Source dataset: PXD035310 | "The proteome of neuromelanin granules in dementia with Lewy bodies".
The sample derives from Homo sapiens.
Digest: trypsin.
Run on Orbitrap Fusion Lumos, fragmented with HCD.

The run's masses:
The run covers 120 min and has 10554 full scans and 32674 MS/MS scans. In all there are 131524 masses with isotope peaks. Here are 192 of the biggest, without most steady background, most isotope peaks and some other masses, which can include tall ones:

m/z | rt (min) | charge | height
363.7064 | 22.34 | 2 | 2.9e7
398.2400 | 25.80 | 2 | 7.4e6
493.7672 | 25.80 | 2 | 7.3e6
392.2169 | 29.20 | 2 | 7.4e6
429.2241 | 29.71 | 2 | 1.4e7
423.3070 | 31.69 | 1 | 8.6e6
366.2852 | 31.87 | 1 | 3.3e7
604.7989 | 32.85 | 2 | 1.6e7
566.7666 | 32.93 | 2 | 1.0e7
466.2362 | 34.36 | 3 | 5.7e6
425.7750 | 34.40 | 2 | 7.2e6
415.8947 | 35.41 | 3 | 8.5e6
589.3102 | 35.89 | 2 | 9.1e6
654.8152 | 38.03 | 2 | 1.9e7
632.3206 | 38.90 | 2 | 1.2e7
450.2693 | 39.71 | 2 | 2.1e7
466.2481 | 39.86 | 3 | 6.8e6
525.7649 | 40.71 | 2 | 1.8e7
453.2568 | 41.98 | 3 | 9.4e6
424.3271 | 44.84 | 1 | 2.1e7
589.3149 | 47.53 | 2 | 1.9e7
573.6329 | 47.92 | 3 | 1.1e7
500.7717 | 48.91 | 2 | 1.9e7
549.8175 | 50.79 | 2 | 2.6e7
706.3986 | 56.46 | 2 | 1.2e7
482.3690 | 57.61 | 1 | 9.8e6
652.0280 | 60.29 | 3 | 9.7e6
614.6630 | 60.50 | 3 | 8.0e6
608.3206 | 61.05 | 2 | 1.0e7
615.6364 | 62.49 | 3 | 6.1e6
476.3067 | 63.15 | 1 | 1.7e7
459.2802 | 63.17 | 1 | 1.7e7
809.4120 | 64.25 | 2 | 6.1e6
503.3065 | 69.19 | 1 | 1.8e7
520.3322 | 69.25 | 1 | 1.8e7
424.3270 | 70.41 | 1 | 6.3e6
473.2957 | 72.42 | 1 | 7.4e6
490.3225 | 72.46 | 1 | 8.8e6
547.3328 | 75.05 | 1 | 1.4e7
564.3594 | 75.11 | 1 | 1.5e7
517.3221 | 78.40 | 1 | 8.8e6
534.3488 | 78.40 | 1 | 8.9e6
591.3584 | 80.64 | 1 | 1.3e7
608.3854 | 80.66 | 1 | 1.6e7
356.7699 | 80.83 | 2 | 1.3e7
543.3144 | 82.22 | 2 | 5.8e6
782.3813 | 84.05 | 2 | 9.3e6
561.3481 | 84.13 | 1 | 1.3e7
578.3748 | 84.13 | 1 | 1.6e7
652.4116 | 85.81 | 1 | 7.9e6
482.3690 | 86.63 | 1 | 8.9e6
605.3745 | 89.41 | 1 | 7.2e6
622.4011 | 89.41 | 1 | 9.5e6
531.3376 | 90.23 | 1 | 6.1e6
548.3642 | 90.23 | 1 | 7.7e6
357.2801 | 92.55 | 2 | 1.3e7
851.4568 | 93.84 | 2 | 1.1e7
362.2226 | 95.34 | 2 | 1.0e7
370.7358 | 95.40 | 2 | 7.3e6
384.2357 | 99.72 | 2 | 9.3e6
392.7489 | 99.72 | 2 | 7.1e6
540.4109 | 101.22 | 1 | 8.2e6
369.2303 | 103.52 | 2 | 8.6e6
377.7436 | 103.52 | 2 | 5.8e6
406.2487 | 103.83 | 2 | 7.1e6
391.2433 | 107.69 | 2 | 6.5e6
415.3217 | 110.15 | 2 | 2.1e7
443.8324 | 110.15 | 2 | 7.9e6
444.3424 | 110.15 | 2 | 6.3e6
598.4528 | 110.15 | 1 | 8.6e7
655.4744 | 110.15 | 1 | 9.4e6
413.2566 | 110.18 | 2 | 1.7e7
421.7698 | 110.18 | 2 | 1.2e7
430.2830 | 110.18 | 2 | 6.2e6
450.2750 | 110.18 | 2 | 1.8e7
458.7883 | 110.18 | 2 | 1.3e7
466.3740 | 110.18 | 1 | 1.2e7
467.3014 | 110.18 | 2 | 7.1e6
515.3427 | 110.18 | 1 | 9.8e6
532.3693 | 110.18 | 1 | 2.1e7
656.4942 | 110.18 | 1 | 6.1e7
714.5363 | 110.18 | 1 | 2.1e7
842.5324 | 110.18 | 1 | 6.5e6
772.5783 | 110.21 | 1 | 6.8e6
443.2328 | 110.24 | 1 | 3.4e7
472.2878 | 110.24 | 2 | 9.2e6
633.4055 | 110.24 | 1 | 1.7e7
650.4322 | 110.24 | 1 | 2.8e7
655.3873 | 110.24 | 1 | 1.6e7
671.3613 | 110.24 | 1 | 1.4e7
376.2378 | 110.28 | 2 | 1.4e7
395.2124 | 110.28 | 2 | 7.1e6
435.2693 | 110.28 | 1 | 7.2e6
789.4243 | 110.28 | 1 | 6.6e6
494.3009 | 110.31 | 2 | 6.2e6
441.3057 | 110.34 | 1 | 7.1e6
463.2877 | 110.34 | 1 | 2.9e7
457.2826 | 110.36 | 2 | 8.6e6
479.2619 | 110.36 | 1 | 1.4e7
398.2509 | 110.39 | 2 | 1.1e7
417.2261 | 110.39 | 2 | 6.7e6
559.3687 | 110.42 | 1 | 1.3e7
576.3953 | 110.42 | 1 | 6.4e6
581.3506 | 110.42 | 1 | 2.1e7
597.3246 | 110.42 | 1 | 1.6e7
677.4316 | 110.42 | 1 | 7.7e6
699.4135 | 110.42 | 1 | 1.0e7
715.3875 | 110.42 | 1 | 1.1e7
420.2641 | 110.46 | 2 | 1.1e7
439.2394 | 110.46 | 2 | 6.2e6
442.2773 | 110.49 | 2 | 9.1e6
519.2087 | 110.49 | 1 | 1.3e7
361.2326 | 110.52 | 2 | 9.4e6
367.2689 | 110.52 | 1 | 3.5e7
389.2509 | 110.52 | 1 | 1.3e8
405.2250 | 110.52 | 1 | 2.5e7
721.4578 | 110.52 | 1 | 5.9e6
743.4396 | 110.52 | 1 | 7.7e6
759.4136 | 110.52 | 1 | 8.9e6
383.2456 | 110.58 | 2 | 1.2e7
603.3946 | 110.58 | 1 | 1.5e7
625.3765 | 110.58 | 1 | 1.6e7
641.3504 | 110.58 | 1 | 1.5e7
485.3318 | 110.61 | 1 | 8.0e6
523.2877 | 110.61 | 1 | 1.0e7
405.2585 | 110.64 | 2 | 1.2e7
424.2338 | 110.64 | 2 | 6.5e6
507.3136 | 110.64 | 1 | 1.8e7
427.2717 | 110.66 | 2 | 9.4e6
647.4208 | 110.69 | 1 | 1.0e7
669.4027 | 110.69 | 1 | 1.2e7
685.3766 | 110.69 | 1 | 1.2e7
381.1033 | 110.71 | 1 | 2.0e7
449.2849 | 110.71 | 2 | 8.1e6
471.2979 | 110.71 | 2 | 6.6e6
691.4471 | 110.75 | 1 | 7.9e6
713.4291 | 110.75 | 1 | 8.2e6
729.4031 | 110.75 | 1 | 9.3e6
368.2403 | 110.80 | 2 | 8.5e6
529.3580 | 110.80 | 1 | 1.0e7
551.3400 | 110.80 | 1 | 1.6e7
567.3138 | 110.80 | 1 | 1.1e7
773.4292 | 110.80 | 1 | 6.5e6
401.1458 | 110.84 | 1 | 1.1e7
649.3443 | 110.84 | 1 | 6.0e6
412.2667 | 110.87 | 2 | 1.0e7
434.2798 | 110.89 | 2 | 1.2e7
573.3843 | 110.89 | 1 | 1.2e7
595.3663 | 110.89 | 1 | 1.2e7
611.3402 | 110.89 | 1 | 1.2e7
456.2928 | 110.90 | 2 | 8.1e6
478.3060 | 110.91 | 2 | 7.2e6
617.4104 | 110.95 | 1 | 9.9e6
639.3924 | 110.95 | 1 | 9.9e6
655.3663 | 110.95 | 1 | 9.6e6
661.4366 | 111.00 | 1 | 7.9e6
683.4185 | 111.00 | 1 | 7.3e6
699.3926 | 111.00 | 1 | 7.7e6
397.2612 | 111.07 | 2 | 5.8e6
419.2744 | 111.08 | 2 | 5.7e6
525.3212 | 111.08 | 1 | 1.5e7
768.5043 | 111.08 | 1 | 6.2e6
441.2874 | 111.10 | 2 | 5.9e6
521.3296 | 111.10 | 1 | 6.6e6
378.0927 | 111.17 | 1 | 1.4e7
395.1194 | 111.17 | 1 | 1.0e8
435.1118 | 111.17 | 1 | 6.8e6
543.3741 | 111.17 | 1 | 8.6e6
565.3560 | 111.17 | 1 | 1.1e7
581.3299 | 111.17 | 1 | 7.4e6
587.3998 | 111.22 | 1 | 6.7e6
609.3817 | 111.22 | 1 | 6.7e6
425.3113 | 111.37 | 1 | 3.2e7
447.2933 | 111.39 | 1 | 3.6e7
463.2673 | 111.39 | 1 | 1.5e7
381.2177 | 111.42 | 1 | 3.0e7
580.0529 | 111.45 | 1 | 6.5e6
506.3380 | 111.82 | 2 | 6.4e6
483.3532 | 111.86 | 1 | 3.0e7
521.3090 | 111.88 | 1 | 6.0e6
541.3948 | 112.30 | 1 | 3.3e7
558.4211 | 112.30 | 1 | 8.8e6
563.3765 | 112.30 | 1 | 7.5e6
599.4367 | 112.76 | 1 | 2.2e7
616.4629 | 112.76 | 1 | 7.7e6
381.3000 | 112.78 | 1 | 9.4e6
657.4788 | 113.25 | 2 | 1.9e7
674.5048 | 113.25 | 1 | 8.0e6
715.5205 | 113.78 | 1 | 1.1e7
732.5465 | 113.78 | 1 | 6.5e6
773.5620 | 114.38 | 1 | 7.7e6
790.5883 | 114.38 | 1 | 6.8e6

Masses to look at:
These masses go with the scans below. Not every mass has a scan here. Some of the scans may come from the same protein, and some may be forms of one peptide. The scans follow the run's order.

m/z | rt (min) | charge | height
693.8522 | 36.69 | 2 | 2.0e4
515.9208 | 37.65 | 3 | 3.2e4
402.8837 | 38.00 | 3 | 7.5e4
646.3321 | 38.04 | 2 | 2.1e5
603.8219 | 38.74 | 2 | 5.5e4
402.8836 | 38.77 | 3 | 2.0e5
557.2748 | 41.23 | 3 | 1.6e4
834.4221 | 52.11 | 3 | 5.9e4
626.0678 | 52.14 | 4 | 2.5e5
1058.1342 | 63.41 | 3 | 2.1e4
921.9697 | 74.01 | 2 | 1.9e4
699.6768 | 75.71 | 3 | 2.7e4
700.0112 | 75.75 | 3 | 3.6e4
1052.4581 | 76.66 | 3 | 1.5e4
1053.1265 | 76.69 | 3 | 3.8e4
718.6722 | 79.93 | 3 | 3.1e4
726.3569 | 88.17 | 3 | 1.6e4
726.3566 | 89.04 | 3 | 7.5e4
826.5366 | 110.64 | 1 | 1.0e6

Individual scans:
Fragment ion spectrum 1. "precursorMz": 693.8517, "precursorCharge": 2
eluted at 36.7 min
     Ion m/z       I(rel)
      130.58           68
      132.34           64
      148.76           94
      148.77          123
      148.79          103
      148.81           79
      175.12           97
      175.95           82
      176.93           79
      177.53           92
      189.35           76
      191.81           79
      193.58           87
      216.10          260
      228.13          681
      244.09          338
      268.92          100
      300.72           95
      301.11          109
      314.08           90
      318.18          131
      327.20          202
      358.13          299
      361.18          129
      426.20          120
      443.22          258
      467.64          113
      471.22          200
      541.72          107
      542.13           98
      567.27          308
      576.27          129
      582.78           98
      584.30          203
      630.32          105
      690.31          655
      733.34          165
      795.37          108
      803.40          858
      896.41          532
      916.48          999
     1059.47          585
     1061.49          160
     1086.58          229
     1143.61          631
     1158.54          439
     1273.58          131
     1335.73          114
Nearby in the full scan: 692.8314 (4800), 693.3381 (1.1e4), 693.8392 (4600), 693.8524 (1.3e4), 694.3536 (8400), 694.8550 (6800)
Marked peaks:
* 175.12 = y1 +R
* 361.18 = y3 +GE
* 576.27 = y5 +SQ
* 690.31 = y6 +N
* 803.40 = y7 +I
* 916.48 = y8 +L
* 1086.58 = y10 +GI
* 1143.61 = y11 +G
* 244.09 = b2 +(+57.02)-GE
* 301.11 = b3 +G
* 358.13 = b4 +G
* 471.22 = b5 +I
* 584.30 = b6 +L
* 216.10 = a2
* 443.22 = a5
* 228.13 = IN internal
Putative peptide: (+57.02)-GEGGILINSQGER
Conf.: uncertain, 55%
Competing matches: GE(+57.02)GGILINSQGER (outside chance, 15%); something else (outside chance, 30%)
The site of the modification is ambiguous.
From: Succinate dehydrogenase [ubiquinone] flavoprotein subunit, mitochondrial (SDHA, P31040), if the peptide is right

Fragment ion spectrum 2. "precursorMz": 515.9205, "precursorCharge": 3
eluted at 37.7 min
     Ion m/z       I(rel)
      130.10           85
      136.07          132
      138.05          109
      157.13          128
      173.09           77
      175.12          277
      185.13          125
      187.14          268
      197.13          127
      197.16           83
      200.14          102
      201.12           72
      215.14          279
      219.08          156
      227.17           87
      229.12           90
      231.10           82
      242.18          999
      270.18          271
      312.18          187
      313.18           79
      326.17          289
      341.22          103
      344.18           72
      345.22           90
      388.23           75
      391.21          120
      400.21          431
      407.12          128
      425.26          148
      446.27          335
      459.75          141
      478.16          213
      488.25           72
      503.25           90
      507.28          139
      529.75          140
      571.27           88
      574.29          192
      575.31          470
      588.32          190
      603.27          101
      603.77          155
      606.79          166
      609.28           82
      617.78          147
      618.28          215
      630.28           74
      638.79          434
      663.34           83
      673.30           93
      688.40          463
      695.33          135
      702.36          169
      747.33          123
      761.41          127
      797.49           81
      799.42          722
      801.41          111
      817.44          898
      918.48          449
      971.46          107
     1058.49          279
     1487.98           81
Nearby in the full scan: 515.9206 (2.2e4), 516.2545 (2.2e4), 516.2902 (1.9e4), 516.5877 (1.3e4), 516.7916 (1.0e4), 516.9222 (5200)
Marked peaks:
* 175.12 = y1 +R
* 312.18 = y2 +H
* 425.26 = y3 +L
* 588.32 = y4 +Y
* 702.36 = y5 +N
* 799.42 = y6 +P
* 400.21 = y6++
* 971.46 = y8 +GD
* 1058.49 = y9 +S
* 529.75 = y9++
* 603.27 = y10++ +M(+15.99)
* 638.79 = y11++ +A
* 695.33 = y12++ +L
* 270.18 = b2 +(+57.02)-VL
* 341.22 = b3 +A
* 488.25 = b4 +M(+15.99)
* 747.33 = b7 +SGD
* 571.27 = y10-CH4SO++
* 606.79 = y11-CH4SO++
* 630.28 = y11-NH3++
* 242.18 = a2
* 157.13 = LA-CO internal
* 185.13 = LA internal
* 219.08 = AM(+15.99) internal
* 407.12 = M(+15.99)SGD internal
* 136.07 = imm(Y)
Putative peptide: (+57.02)-VLAM(+15.99)SGDPNYLHR
Conf.: probable, 85%
Competing matches: something else (outside chance, 15%)
From: Serine/threonine-protein phosphatase 2A 65 kDa regulatory subunit A alpha isoform (PPP2R1A, P30153)

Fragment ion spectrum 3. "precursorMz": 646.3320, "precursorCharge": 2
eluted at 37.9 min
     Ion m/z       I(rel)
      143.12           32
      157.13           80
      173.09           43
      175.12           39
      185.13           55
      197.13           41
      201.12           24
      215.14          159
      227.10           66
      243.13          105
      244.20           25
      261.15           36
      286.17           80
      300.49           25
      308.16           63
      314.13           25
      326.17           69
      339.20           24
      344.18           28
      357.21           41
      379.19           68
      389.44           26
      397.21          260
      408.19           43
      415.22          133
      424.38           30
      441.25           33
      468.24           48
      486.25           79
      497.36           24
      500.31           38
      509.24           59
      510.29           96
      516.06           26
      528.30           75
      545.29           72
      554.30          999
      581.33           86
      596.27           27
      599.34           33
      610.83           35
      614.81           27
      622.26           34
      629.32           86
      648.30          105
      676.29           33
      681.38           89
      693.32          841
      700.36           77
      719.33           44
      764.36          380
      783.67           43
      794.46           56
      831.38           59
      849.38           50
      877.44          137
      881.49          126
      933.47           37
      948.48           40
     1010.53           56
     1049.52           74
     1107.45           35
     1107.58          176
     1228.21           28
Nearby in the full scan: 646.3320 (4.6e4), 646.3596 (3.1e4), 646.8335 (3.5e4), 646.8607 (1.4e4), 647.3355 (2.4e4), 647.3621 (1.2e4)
Marked peaks:
* 693.32 = y6
* 764.36 = y7 +A
* 877.44 = y8 +L
* 948.48 = y9 +A
* 1049.52 = y10 +T
* 243.13 = b2 +LE
* 344.18 = b3 +T
* 415.22 = b4 +A
* 528.30 = b5 +L
* 599.34 = b6 +A
* 629.32 = y6-CH4SO
* 676.29 = y6-NH3
* 700.36 = y7-CH4SO
* 326.17 = b3-H2O
* 397.21 = b4-H2O
* 510.29 = b5-H2O
* 581.33 = b6-H2O
* 215.14 = a2
* 500.31 = a5
* 157.13 = AL-CO internal
* 173.09 = TA internal
* 185.13 = AL internal
* 286.17 = TAL internal
* 357.21 = TALA internal
Putative peptide: LETALAQEAAM(+15.99)K
Conf.: favoured, 75%
Competing matches: something else (outside chance, 25%)

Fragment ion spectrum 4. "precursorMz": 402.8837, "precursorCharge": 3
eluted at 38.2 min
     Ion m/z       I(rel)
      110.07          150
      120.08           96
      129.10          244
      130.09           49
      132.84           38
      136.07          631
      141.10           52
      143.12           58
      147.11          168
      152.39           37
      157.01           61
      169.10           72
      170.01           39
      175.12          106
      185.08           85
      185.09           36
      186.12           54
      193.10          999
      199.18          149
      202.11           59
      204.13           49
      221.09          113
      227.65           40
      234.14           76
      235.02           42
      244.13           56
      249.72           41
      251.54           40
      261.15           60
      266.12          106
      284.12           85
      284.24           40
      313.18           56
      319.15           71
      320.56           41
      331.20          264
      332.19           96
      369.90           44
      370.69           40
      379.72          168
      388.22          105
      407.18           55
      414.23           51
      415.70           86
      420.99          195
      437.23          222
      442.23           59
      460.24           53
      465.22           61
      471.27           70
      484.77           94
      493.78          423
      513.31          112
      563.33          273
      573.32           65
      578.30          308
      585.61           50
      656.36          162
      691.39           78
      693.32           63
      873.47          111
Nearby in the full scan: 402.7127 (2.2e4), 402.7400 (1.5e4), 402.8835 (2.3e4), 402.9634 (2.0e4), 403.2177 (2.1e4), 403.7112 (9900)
Marked peaks:
* 147.11 = y1 +K
* 234.14 = y2 +S
* 331.20 = y3 +P
* 460.24 = y4 +E
* 573.32 = y5 +L
* 379.72 = y6++ +K(+57.02)
* 873.47 = y7 +D
* 437.23 = y7++
* 493.78 = y8++ +L
* 221.09 = b2 +GY
* 129.10 = y1-H2O
* 130.09 = y1-NH3
* 313.18 = y3-H2O
* 442.23 = y4-H2O
* 484.77 = y8-H2O++
* 193.10 = a2
* 185.09 = PS internal
* 414.23 = LDK(+57.02) internal
* 136.07 = imm(Y)
Putative peptide: GYLDK(+57.02)LEPSK
Conf.: favoured, 70%
Competing matches: something else (outside chance, 30%)
From: ATP synthase F(1) complex subunit alpha, mitochondrial (ATP5F1A, P25705), if the peptide is right

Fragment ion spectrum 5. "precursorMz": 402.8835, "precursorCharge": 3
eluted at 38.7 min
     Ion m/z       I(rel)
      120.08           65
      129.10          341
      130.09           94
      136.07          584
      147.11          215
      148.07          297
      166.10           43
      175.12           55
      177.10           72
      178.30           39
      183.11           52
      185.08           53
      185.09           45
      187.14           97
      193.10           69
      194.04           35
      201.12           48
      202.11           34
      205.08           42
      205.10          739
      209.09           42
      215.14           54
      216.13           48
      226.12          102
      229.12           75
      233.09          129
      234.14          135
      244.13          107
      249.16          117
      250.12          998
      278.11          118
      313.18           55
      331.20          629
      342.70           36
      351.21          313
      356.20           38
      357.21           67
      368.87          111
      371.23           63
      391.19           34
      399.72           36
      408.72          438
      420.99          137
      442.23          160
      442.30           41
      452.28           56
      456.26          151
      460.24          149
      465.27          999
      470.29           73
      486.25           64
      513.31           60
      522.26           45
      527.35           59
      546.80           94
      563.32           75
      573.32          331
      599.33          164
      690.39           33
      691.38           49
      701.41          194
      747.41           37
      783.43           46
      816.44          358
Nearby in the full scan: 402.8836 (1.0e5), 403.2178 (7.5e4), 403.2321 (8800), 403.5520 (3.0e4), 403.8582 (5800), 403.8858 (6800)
Marked peaks:
* 147.11 = y1 +K
* 234.14 = y2 +S
* 331.20 = y3 +P
* 166.10 = y3++
* 460.24 = y4 +E
* 573.32 = y5 +L
* 701.41 = y6 +K
* 351.21 = y6++
* 816.44 = y7 +D
* 408.72 = y7++
* 465.27 = y8++ +L
* 546.80 = y9++ +Y
* 278.11 = b2 +(+57.02)-GY
* 391.19 = b3 +L
* 129.10 = y1-H2O
* 130.09 = y1-NH3
* 216.13 = y2-H2O
* 313.18 = y3-H2O
* 442.23 = y4-H2O
* 342.70 = y6-NH3++
* 399.72 = y7-H2O++
* 456.26 = y8-H2O++
* 250.12 = a2
* 185.09 = PS internal
* 201.12 = LD-CO internal
* 229.12 = LD internal
* 244.13 = DK internal
* 357.21 = LDK internal
* 371.23 = KLE internal
* 470.29 = LDKL internal
* 486.25 = DKLE internal
* 136.07 = imm(Y)
Putative peptide: (+57.02)-GYLDKLEPSK
Conf.: probable, 85%
Competing matches: something else (outside chance, 15%)
From: ATP synthase F(1) complex subunit alpha, mitochondrial (ATP5F1A, P25705)

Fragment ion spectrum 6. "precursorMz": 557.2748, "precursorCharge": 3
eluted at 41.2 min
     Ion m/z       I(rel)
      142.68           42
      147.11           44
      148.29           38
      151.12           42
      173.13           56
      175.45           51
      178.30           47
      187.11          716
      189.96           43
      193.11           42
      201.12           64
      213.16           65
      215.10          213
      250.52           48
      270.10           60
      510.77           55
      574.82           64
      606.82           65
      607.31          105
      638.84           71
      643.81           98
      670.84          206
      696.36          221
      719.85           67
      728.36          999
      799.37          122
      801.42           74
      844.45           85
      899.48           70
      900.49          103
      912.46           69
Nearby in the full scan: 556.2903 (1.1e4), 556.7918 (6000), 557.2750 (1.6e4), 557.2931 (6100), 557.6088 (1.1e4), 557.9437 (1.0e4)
Marked peaks:
* 147.11 = y1 +K
* 606.82 = y10++
* 670.84 = y12++ +GA
* 728.36 = y13++ +D
* 215.10 = b2 +DV
* 201.12 = y2-NH3
* 574.82 = y10-CH4SO++
* 638.84 = y12-CH4SO++
* 696.36 = y13-CH4SO++
* 719.85 = y13-NH3++
* 187.11 = a2
Putative peptide: DVDGAYM(+15.99)TKVDLQAK
Conf.: probable, 85%
Competing matches: something else (outside chance, 15%)
From: Keratin, type II cytoskeletal 1 (KRT1, P04264) (or a close relative)

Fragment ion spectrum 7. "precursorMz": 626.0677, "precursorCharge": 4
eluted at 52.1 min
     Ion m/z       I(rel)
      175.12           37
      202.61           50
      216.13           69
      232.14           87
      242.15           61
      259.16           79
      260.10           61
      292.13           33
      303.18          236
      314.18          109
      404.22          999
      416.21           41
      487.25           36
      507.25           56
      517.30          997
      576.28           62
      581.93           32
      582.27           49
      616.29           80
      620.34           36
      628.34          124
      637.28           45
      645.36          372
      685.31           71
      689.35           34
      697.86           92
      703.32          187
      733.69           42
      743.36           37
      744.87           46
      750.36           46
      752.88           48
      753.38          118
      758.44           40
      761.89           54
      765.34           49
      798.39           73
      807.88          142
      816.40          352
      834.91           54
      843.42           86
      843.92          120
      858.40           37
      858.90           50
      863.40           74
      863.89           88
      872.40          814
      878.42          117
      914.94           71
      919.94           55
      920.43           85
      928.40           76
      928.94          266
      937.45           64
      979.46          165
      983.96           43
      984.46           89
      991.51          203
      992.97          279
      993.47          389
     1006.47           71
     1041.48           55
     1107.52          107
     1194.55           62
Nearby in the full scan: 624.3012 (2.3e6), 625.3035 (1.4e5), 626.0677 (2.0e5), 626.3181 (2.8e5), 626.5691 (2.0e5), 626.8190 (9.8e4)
Marked peaks:
* 175.12 = y1 +R
* 232.14 = y2 +G
* 303.18 = y3 +A
* 404.22 = y4 +T
* 202.61 = y4++
* 517.30 = y5 +I
* 259.16 = y5++
* 645.36 = y6 +Q
* 758.44 = y7 +L
* 697.86 = y12++
* 761.89 = y13++ +Q
* 843.42 = y14++ +Y
* 216.13 = b2 +SK
* 416.21 = b4 +AE
* 487.25 = b5 +A
* 616.29 = b6 +E
* 703.32 = b7 +S
* 816.40 = b8 +L
* 979.46 = b9 +Y
* 1107.52 = b10 +Q
* 1194.55 = b11 +S
* 743.36 = b13++ +KY
* 807.88 = b14++ +E
* 872.40 = b15++ +E
* 581.93 = b15+++
* 928.94 = b16++ +L
* 992.97 = b17++ +Q
* 733.69 = b19+++ +IT
* 628.34 = y6-NH3
* 314.18 = y6-H2O++
* 689.35 = y12-NH3++
* 752.88 = y13-H2O++
* 753.38 = y13-NH3++
* 834.91 = y14-NH3++
* 685.31 = b7-H2O
* 798.39 = b8-H2O
* 863.40 = b15-H2O++
* 863.89 = b15-NH3++
* 919.94 = b16-H2O++
* 920.43 = b16-NH3++
* 983.96 = b17-H2O++
* 984.46 = b17-NH3++
* 242.15 = LQ internal
* 292.13 = YQ internal
* 507.25 = YQSK internal
* 582.27 = b15+++ 13C
* 843.92 = y14++ 13C
* 993.47 = b17++ 13C
Putative peptide: SKAEAESLYQSKYEELQITAGR
Conf.: secure, 99%
From: Keratin, type II cytoskeletal 1 (KRT1, P04264) (or a close relative)

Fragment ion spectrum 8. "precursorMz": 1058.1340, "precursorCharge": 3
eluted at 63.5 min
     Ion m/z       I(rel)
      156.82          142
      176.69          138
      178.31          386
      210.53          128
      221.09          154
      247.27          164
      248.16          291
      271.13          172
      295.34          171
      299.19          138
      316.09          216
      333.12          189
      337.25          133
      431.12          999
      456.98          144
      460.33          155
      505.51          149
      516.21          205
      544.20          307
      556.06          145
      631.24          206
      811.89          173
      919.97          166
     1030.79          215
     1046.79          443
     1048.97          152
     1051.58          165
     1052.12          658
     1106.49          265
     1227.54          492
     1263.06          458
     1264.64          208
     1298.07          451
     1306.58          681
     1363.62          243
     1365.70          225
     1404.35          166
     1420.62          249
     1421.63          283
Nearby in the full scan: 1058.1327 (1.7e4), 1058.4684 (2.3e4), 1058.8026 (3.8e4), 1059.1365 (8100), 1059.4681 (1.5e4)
Marked peaks:
* 248.16 = y2 +TK
* 1264.64 = y10
* 1365.70 = y11 +T
* 811.89 = y13++ +QE
* 1048.97 = y17++
* 1106.49 = y18++ +D
* 1227.54 = y20++ +NQ
* 1263.06 = y21++ +A
* 1306.58 = y22++ +S
* 1420.62 = y24++ +DL
* 333.12 = b3 +QGM(+15.99)
* 1298.07 = y22-NH3++
* 316.09 = b3-NH3
* 431.12 = b4-NH3
* 544.20 = b5-NH3
* 631.24 = b6-NH3
* 1052.12 = precursor-H2O+++
Putative peptide: QGM(+15.99)DLSANQDEETDQETFQLEIDRDTK
Conf.: probable, 90%
From: Fascin (FSCN1, Q16658)

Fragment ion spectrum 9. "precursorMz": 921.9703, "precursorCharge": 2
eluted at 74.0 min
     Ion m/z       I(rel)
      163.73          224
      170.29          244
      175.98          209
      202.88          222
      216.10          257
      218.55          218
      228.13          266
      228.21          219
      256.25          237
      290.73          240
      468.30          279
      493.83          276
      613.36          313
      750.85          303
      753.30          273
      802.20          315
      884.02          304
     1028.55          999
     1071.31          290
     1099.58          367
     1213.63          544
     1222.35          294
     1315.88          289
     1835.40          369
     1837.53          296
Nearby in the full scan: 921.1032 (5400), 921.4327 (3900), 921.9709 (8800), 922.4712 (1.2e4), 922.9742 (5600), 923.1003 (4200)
Marked peaks:
* 613.36 = y7
* 1028.55 = y11
* 1099.58 = y12 +A
* 1213.63 = y13 +N
* 216.10 = b2 +SQ
Putative peptide: SQSVDINAPGFNPLAGAGK
Conf.: probable, 90%
From: Oxidation resistance protein 1 (OXR1, Q8N573)

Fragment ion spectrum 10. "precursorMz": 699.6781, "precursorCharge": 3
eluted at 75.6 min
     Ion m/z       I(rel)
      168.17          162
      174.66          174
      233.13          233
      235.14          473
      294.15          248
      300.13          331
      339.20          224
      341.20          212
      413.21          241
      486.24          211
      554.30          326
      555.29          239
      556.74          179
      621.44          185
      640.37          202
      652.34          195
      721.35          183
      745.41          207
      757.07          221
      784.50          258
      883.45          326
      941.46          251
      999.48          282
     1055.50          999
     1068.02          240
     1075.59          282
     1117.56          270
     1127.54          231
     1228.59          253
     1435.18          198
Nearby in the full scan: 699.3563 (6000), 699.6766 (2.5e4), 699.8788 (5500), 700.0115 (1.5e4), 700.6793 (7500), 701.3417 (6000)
Marked peaks:
* 294.15 = y2 +M(+15.99)K
* 554.30 = y4 +FL
* 883.45 = y7 +SEL
* 1055.50 = y9 +GD
* 300.13 = b3 +NGQ
* 413.21 = b4 +L
* 555.29 = b6 +AA
Putative peptide: NGQLAASVETAGDSELFLM(+15.99)K
Conf.: probable, 90%
From: Fascin (FSCN1, Q16658)

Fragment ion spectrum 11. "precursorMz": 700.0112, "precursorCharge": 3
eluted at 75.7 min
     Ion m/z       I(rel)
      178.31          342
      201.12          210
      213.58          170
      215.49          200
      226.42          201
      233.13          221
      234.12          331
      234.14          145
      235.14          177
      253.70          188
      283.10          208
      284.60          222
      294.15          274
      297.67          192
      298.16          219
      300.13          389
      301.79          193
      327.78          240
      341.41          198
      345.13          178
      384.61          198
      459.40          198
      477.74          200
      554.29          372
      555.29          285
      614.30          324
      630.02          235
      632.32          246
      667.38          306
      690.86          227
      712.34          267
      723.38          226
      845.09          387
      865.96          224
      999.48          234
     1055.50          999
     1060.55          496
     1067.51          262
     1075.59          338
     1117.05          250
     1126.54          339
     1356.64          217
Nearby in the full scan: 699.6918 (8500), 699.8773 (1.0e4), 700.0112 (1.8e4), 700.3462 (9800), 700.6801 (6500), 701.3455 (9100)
Marked peaks:
* 294.15 = y2 +M(+15.99)K
* 554.29 = y4 +FL
* 667.38 = y5 +L
* 1055.50 = y9
* 1126.54 = y10 +A
* 614.30 = y11++ +T
* 1356.64 = y12 +E
* 300.13 = b3 +NGQ
* 555.29 = b6 +LAA
* 283.10 = b3-NH3
* 723.38 = b8-H2O
Putative peptide: NGQLAASVETAGDSELFLM(+15.99)K selected as M+1
Conf.: probable, 90%
From: Fascin (FSCN1, Q16658)

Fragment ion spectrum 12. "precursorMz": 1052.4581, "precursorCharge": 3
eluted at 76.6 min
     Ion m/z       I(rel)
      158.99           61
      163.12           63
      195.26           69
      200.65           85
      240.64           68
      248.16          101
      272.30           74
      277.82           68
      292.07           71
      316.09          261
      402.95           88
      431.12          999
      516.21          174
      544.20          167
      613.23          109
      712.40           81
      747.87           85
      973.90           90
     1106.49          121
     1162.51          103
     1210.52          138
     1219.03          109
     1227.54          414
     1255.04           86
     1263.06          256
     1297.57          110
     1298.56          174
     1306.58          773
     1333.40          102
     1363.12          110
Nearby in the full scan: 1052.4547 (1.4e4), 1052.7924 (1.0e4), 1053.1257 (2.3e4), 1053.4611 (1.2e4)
Compared with scan 8, the neutral mass is about 17.03 Da lighter. Recurring here: scan 8's y2, y18++, y20++, y21++ and y22++. Shifted by that mass: that scan's b3 to 316.09.
Marked peaks:
* 248.16 = y2 +TK
* 747.87 = y12++
* 1106.49 = y18++
* 1227.54 = y20++ +NQ
* 1263.06 = y21++ +A
* 1306.58 = y22++ +S
* 1363.12 = y23++ +L
* 316.09 = b3 +(-17.03)-QGM(+15.99)
* 431.12 = b4 +D
* 544.20 = b5 +L
* 1219.03 = y20-NH3++
* 1297.57 = y22-H2O++
* 613.23 = b6-H2O
* 516.21 = a5
Putative peptide: (-17.03)-QGM(+15.99)DLSANQDEETDQETFQLEIDRDTK
Conf.: probable, 90%
From: Fascin (FSCN1, Q16658)

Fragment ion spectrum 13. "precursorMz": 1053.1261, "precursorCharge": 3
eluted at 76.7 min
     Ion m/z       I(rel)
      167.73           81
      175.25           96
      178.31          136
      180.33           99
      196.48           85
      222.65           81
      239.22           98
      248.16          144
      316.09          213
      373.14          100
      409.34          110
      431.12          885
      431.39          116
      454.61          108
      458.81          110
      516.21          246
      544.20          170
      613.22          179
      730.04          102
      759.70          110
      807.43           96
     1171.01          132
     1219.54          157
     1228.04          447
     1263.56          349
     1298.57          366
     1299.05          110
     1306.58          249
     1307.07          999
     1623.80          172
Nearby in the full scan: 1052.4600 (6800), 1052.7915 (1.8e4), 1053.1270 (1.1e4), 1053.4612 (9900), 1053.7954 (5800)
Marked peaks:
* 248.16 = y2 +TK
* 1623.80 = y13
* 1171.01 = y19++
* 1228.04 = y20++ +N
* 1263.56 = y21++ +A
* 1307.07 = y22++ +S
* 1219.54 = y20-NH3++
* 1298.57 = y22-NH3++
* 373.14 = QDE internal
Putative peptide: QGMDLSANQDEETDQ(+0.98)ETFQLEIDRDTK
Conf.: outside chance, 25%
Competing matches: QGMDLSANQDEETDQETFQ(+0.98)LEIDRDTK (outside chance, 20%); QGMDLSANQ(+0.98)DEETDQETFQLEIDRDTK (outside chance, 5%); something else (uncertain, 50%)
The site of the modification is ambiguous.
From: Fascin (FSCN1, Q16658), if the peptide is right

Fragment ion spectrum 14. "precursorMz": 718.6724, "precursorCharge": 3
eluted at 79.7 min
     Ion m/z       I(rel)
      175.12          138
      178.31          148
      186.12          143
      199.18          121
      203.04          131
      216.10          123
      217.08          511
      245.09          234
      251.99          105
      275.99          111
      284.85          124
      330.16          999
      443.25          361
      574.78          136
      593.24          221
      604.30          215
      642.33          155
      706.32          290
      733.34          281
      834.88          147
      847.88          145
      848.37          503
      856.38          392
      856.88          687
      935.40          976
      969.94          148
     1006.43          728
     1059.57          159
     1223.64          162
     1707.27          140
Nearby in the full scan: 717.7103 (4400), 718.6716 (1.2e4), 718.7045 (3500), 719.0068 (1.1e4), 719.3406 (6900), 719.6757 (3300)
Marked peaks:
* 175.12 = y1 +R
* 604.30 = y5
* 733.34 = y6 +E
* 848.37 = y7 +D
* 935.40 = y8 +S
* 1006.43 = y9 +A
* 856.38 = y15++
* 217.08 = b2 +SE
* 330.16 = b3 +I
* 443.25 = b4 +I
* 245.09 = PM(+15.99) internal
* 593.24 = PM(+15.99)FSN internal
* 706.32 = PM(+15.99)FSNL internal
* 856.88 = y15++ 13C
Putative peptide: SEIIPM(+15.99)FSNLASDEQDSVR
Conf.: secure, 99%
From: Serine/threonine-protein phosphatase 2A 65 kDa regulatory subunit A alpha isoform (PPP2R1A, P30153)

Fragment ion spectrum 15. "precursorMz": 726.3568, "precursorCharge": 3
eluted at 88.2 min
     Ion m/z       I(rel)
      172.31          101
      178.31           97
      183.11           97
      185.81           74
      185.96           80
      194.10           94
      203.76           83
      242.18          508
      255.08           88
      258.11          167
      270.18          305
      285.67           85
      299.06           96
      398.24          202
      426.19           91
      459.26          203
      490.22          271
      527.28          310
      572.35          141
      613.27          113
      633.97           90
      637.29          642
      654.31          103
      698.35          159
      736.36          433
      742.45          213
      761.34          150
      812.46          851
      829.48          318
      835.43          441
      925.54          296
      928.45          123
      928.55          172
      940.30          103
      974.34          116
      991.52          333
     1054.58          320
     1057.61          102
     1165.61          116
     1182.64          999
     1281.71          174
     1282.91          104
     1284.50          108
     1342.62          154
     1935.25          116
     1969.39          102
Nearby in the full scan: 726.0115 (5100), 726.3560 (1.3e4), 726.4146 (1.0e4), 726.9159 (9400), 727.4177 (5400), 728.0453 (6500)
Marked peaks:
* 490.22 = y4
* 637.29 = y5 +F
* 736.36 = y6 +V
* 835.43 = y7 +V
* 991.52 = y9 +GV
* 761.34 = b7
* 1342.62 = b13
* 426.19 = PDNV internal
Putative peptide: GM(+15.99)SLNLEPDNVGVVVFGND(+57.02)K
Conf.: outside chance, 35%
Competing matches: something else (favoured, 65%)
From: ATP synthase F(1) complex subunit alpha, mitochondrial (ATP5F1A, P25705), if the peptide is right

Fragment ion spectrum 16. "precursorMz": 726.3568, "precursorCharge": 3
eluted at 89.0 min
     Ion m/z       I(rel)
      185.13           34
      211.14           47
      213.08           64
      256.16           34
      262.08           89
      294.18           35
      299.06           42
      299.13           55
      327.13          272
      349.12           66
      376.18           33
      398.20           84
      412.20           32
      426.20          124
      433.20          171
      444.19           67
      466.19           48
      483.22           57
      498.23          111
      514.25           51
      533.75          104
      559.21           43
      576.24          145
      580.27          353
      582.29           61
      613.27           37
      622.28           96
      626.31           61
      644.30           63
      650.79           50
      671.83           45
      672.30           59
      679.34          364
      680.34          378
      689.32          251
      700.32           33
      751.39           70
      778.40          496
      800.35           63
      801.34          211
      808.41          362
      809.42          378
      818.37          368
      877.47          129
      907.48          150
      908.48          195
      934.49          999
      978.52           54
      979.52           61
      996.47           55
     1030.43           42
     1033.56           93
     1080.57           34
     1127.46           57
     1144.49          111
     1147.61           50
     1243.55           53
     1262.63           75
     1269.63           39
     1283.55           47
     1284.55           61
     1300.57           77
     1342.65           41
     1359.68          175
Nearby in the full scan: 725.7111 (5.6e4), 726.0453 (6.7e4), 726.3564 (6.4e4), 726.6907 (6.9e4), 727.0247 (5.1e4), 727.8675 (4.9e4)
Marked peaks:
* 376.18 = y3 +NDK
* 433.20 = y4 +G
* 580.27 = y5 +F
* 679.34 = y6 +V
* 778.40 = y7 +V
* 877.47 = y8 +V
* 934.49 = y9 +G
* 1033.56 = y10 +V
* 1147.61 = y11 +N
* 1262.63 = y12 +D
* 1359.68 = y13 +P
* 680.34 = y13++
* 262.08 = b2 +(+57.02)-GM(+15.99)
* 349.12 = b3 +S
* 576.24 = b5 +LN
* 689.32 = b6 +L
* 818.37 = b7 +E
* 1144.49 = b10 +PDN
* 1243.55 = b11 +V
* 1300.57 = b12 +G
* 1342.65 = y13-NH3
* 671.83 = y13-NH3++
* 398.20 = b4-CH4SO
* 444.19 = b4-H2O
* 559.21 = b5-NH3
* 672.30 = b6-NH3
* 800.35 = b7-H2O
* 801.34 = b7-NH3
* 1127.46 = b10-NH3
* 1283.55 = b12-NH3
* 213.08 = PD internal
* 256.16 = VGV internal
* 327.13 = PDN internal
* 426.20 = PDNV internal
* 483.22 = PDNVG internal
* 582.29 = PDNVGV internal
* 1284.55 = b12-NH3 13C
Putative peptide: (+57.02)-GM(+15.99)SLNLEPDNVGVVVFGNDK
Conf.: outside chance, 25%
Competing matches: something else (favoured, 75%)
From: ATP synthase F(1) complex subunit alpha, mitochondrial (ATP5F1A, P25705), if the peptide is right

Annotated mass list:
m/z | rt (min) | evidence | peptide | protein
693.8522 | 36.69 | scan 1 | (+57.02)-GEGGILINSQGER (uncertain) | SDHA, if the peptide is right
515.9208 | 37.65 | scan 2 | (+57.02)-VLAM(+15.99)SGDPNYLHR | PPP2R1A
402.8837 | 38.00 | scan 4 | GYLDK(+57.02)LEPSK (uncertain) | ATP5F1A, if the peptide is right
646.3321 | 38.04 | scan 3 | LETALAQEAAM(+15.99)K (uncertain) | -
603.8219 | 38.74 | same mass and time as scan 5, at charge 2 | (+57.02)-GYLDKLEPSK | ATP5F1A
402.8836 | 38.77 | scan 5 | (+57.02)-GYLDKLEPSK | ATP5F1A
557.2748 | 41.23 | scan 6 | DVDGAYM(+15.99)TKVDLQAK | KRT1 (or a close relative)
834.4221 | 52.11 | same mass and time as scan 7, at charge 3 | SKAEAESLYQSKYEELQITAGR | KRT1 (or a close relative)
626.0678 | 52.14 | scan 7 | SKAEAESLYQSKYEELQITAGR | KRT1 (or a close relative)
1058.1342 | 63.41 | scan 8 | QGM(+15.99)DLSANQDEETDQETFQLEIDRDTK | FSCN1
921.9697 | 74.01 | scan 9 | SQSVDINAPGFNPLAGAGK | OXR1
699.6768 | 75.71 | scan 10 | NGQLAASVETAGDSELFLM(+15.99)K | FSCN1
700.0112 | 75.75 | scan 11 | NGQLAASVETAGDSELFLM(+15.99)K selected as M+1 | FSCN1
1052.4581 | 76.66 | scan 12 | (-17.03)-QGM(+15.99)DLSANQDEETDQETFQLEIDRDTK | FSCN1
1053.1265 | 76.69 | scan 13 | QGMDLSANQDEETDQ(+0.98)ETFQLEIDRDTK (only a guess) | FSCN1, if the peptide is right
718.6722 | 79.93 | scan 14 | SEIIPM(+15.99)FSNLASDEQDSVR | PPP2R1A
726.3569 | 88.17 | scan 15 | GM(+15.99)SLNLEPDNVGVVVFGND(+57.02)K (only a guess) | ATP5F1A, if the peptide is right
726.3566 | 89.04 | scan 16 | (+57.02)-GM(+15.99)SLNLEPDNVGVVVFGNDK (only a guess) | ATP5F1A, if the peptide is right
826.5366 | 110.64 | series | probably a PEG-type polymer or detergent, in a series 44.026 Da apart in neutral mass | -

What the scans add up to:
- Scans 2 and 14: 2 peptides of Serine/threonine-protein phosphatase 2A 65 kDa regulatory subunit A alpha isoform (PPP2R1A, P30153). These scans cover residues 203-221 and 486-498 of its 589 residues.
- Scans 6 and 7: 2 peptides of Keratin, type II cytoskeletal 1 (KRT1, P04264). These scans cover residues 290-304 and 365-386 of its 644 residues.
- Scans 8, 10, 11 and 12: 2 peptides of Fascin (FSCN1, Q16658). These scans cover residues 277-303 and 360-379 of its 493 residues. Scan 13 may belong here too.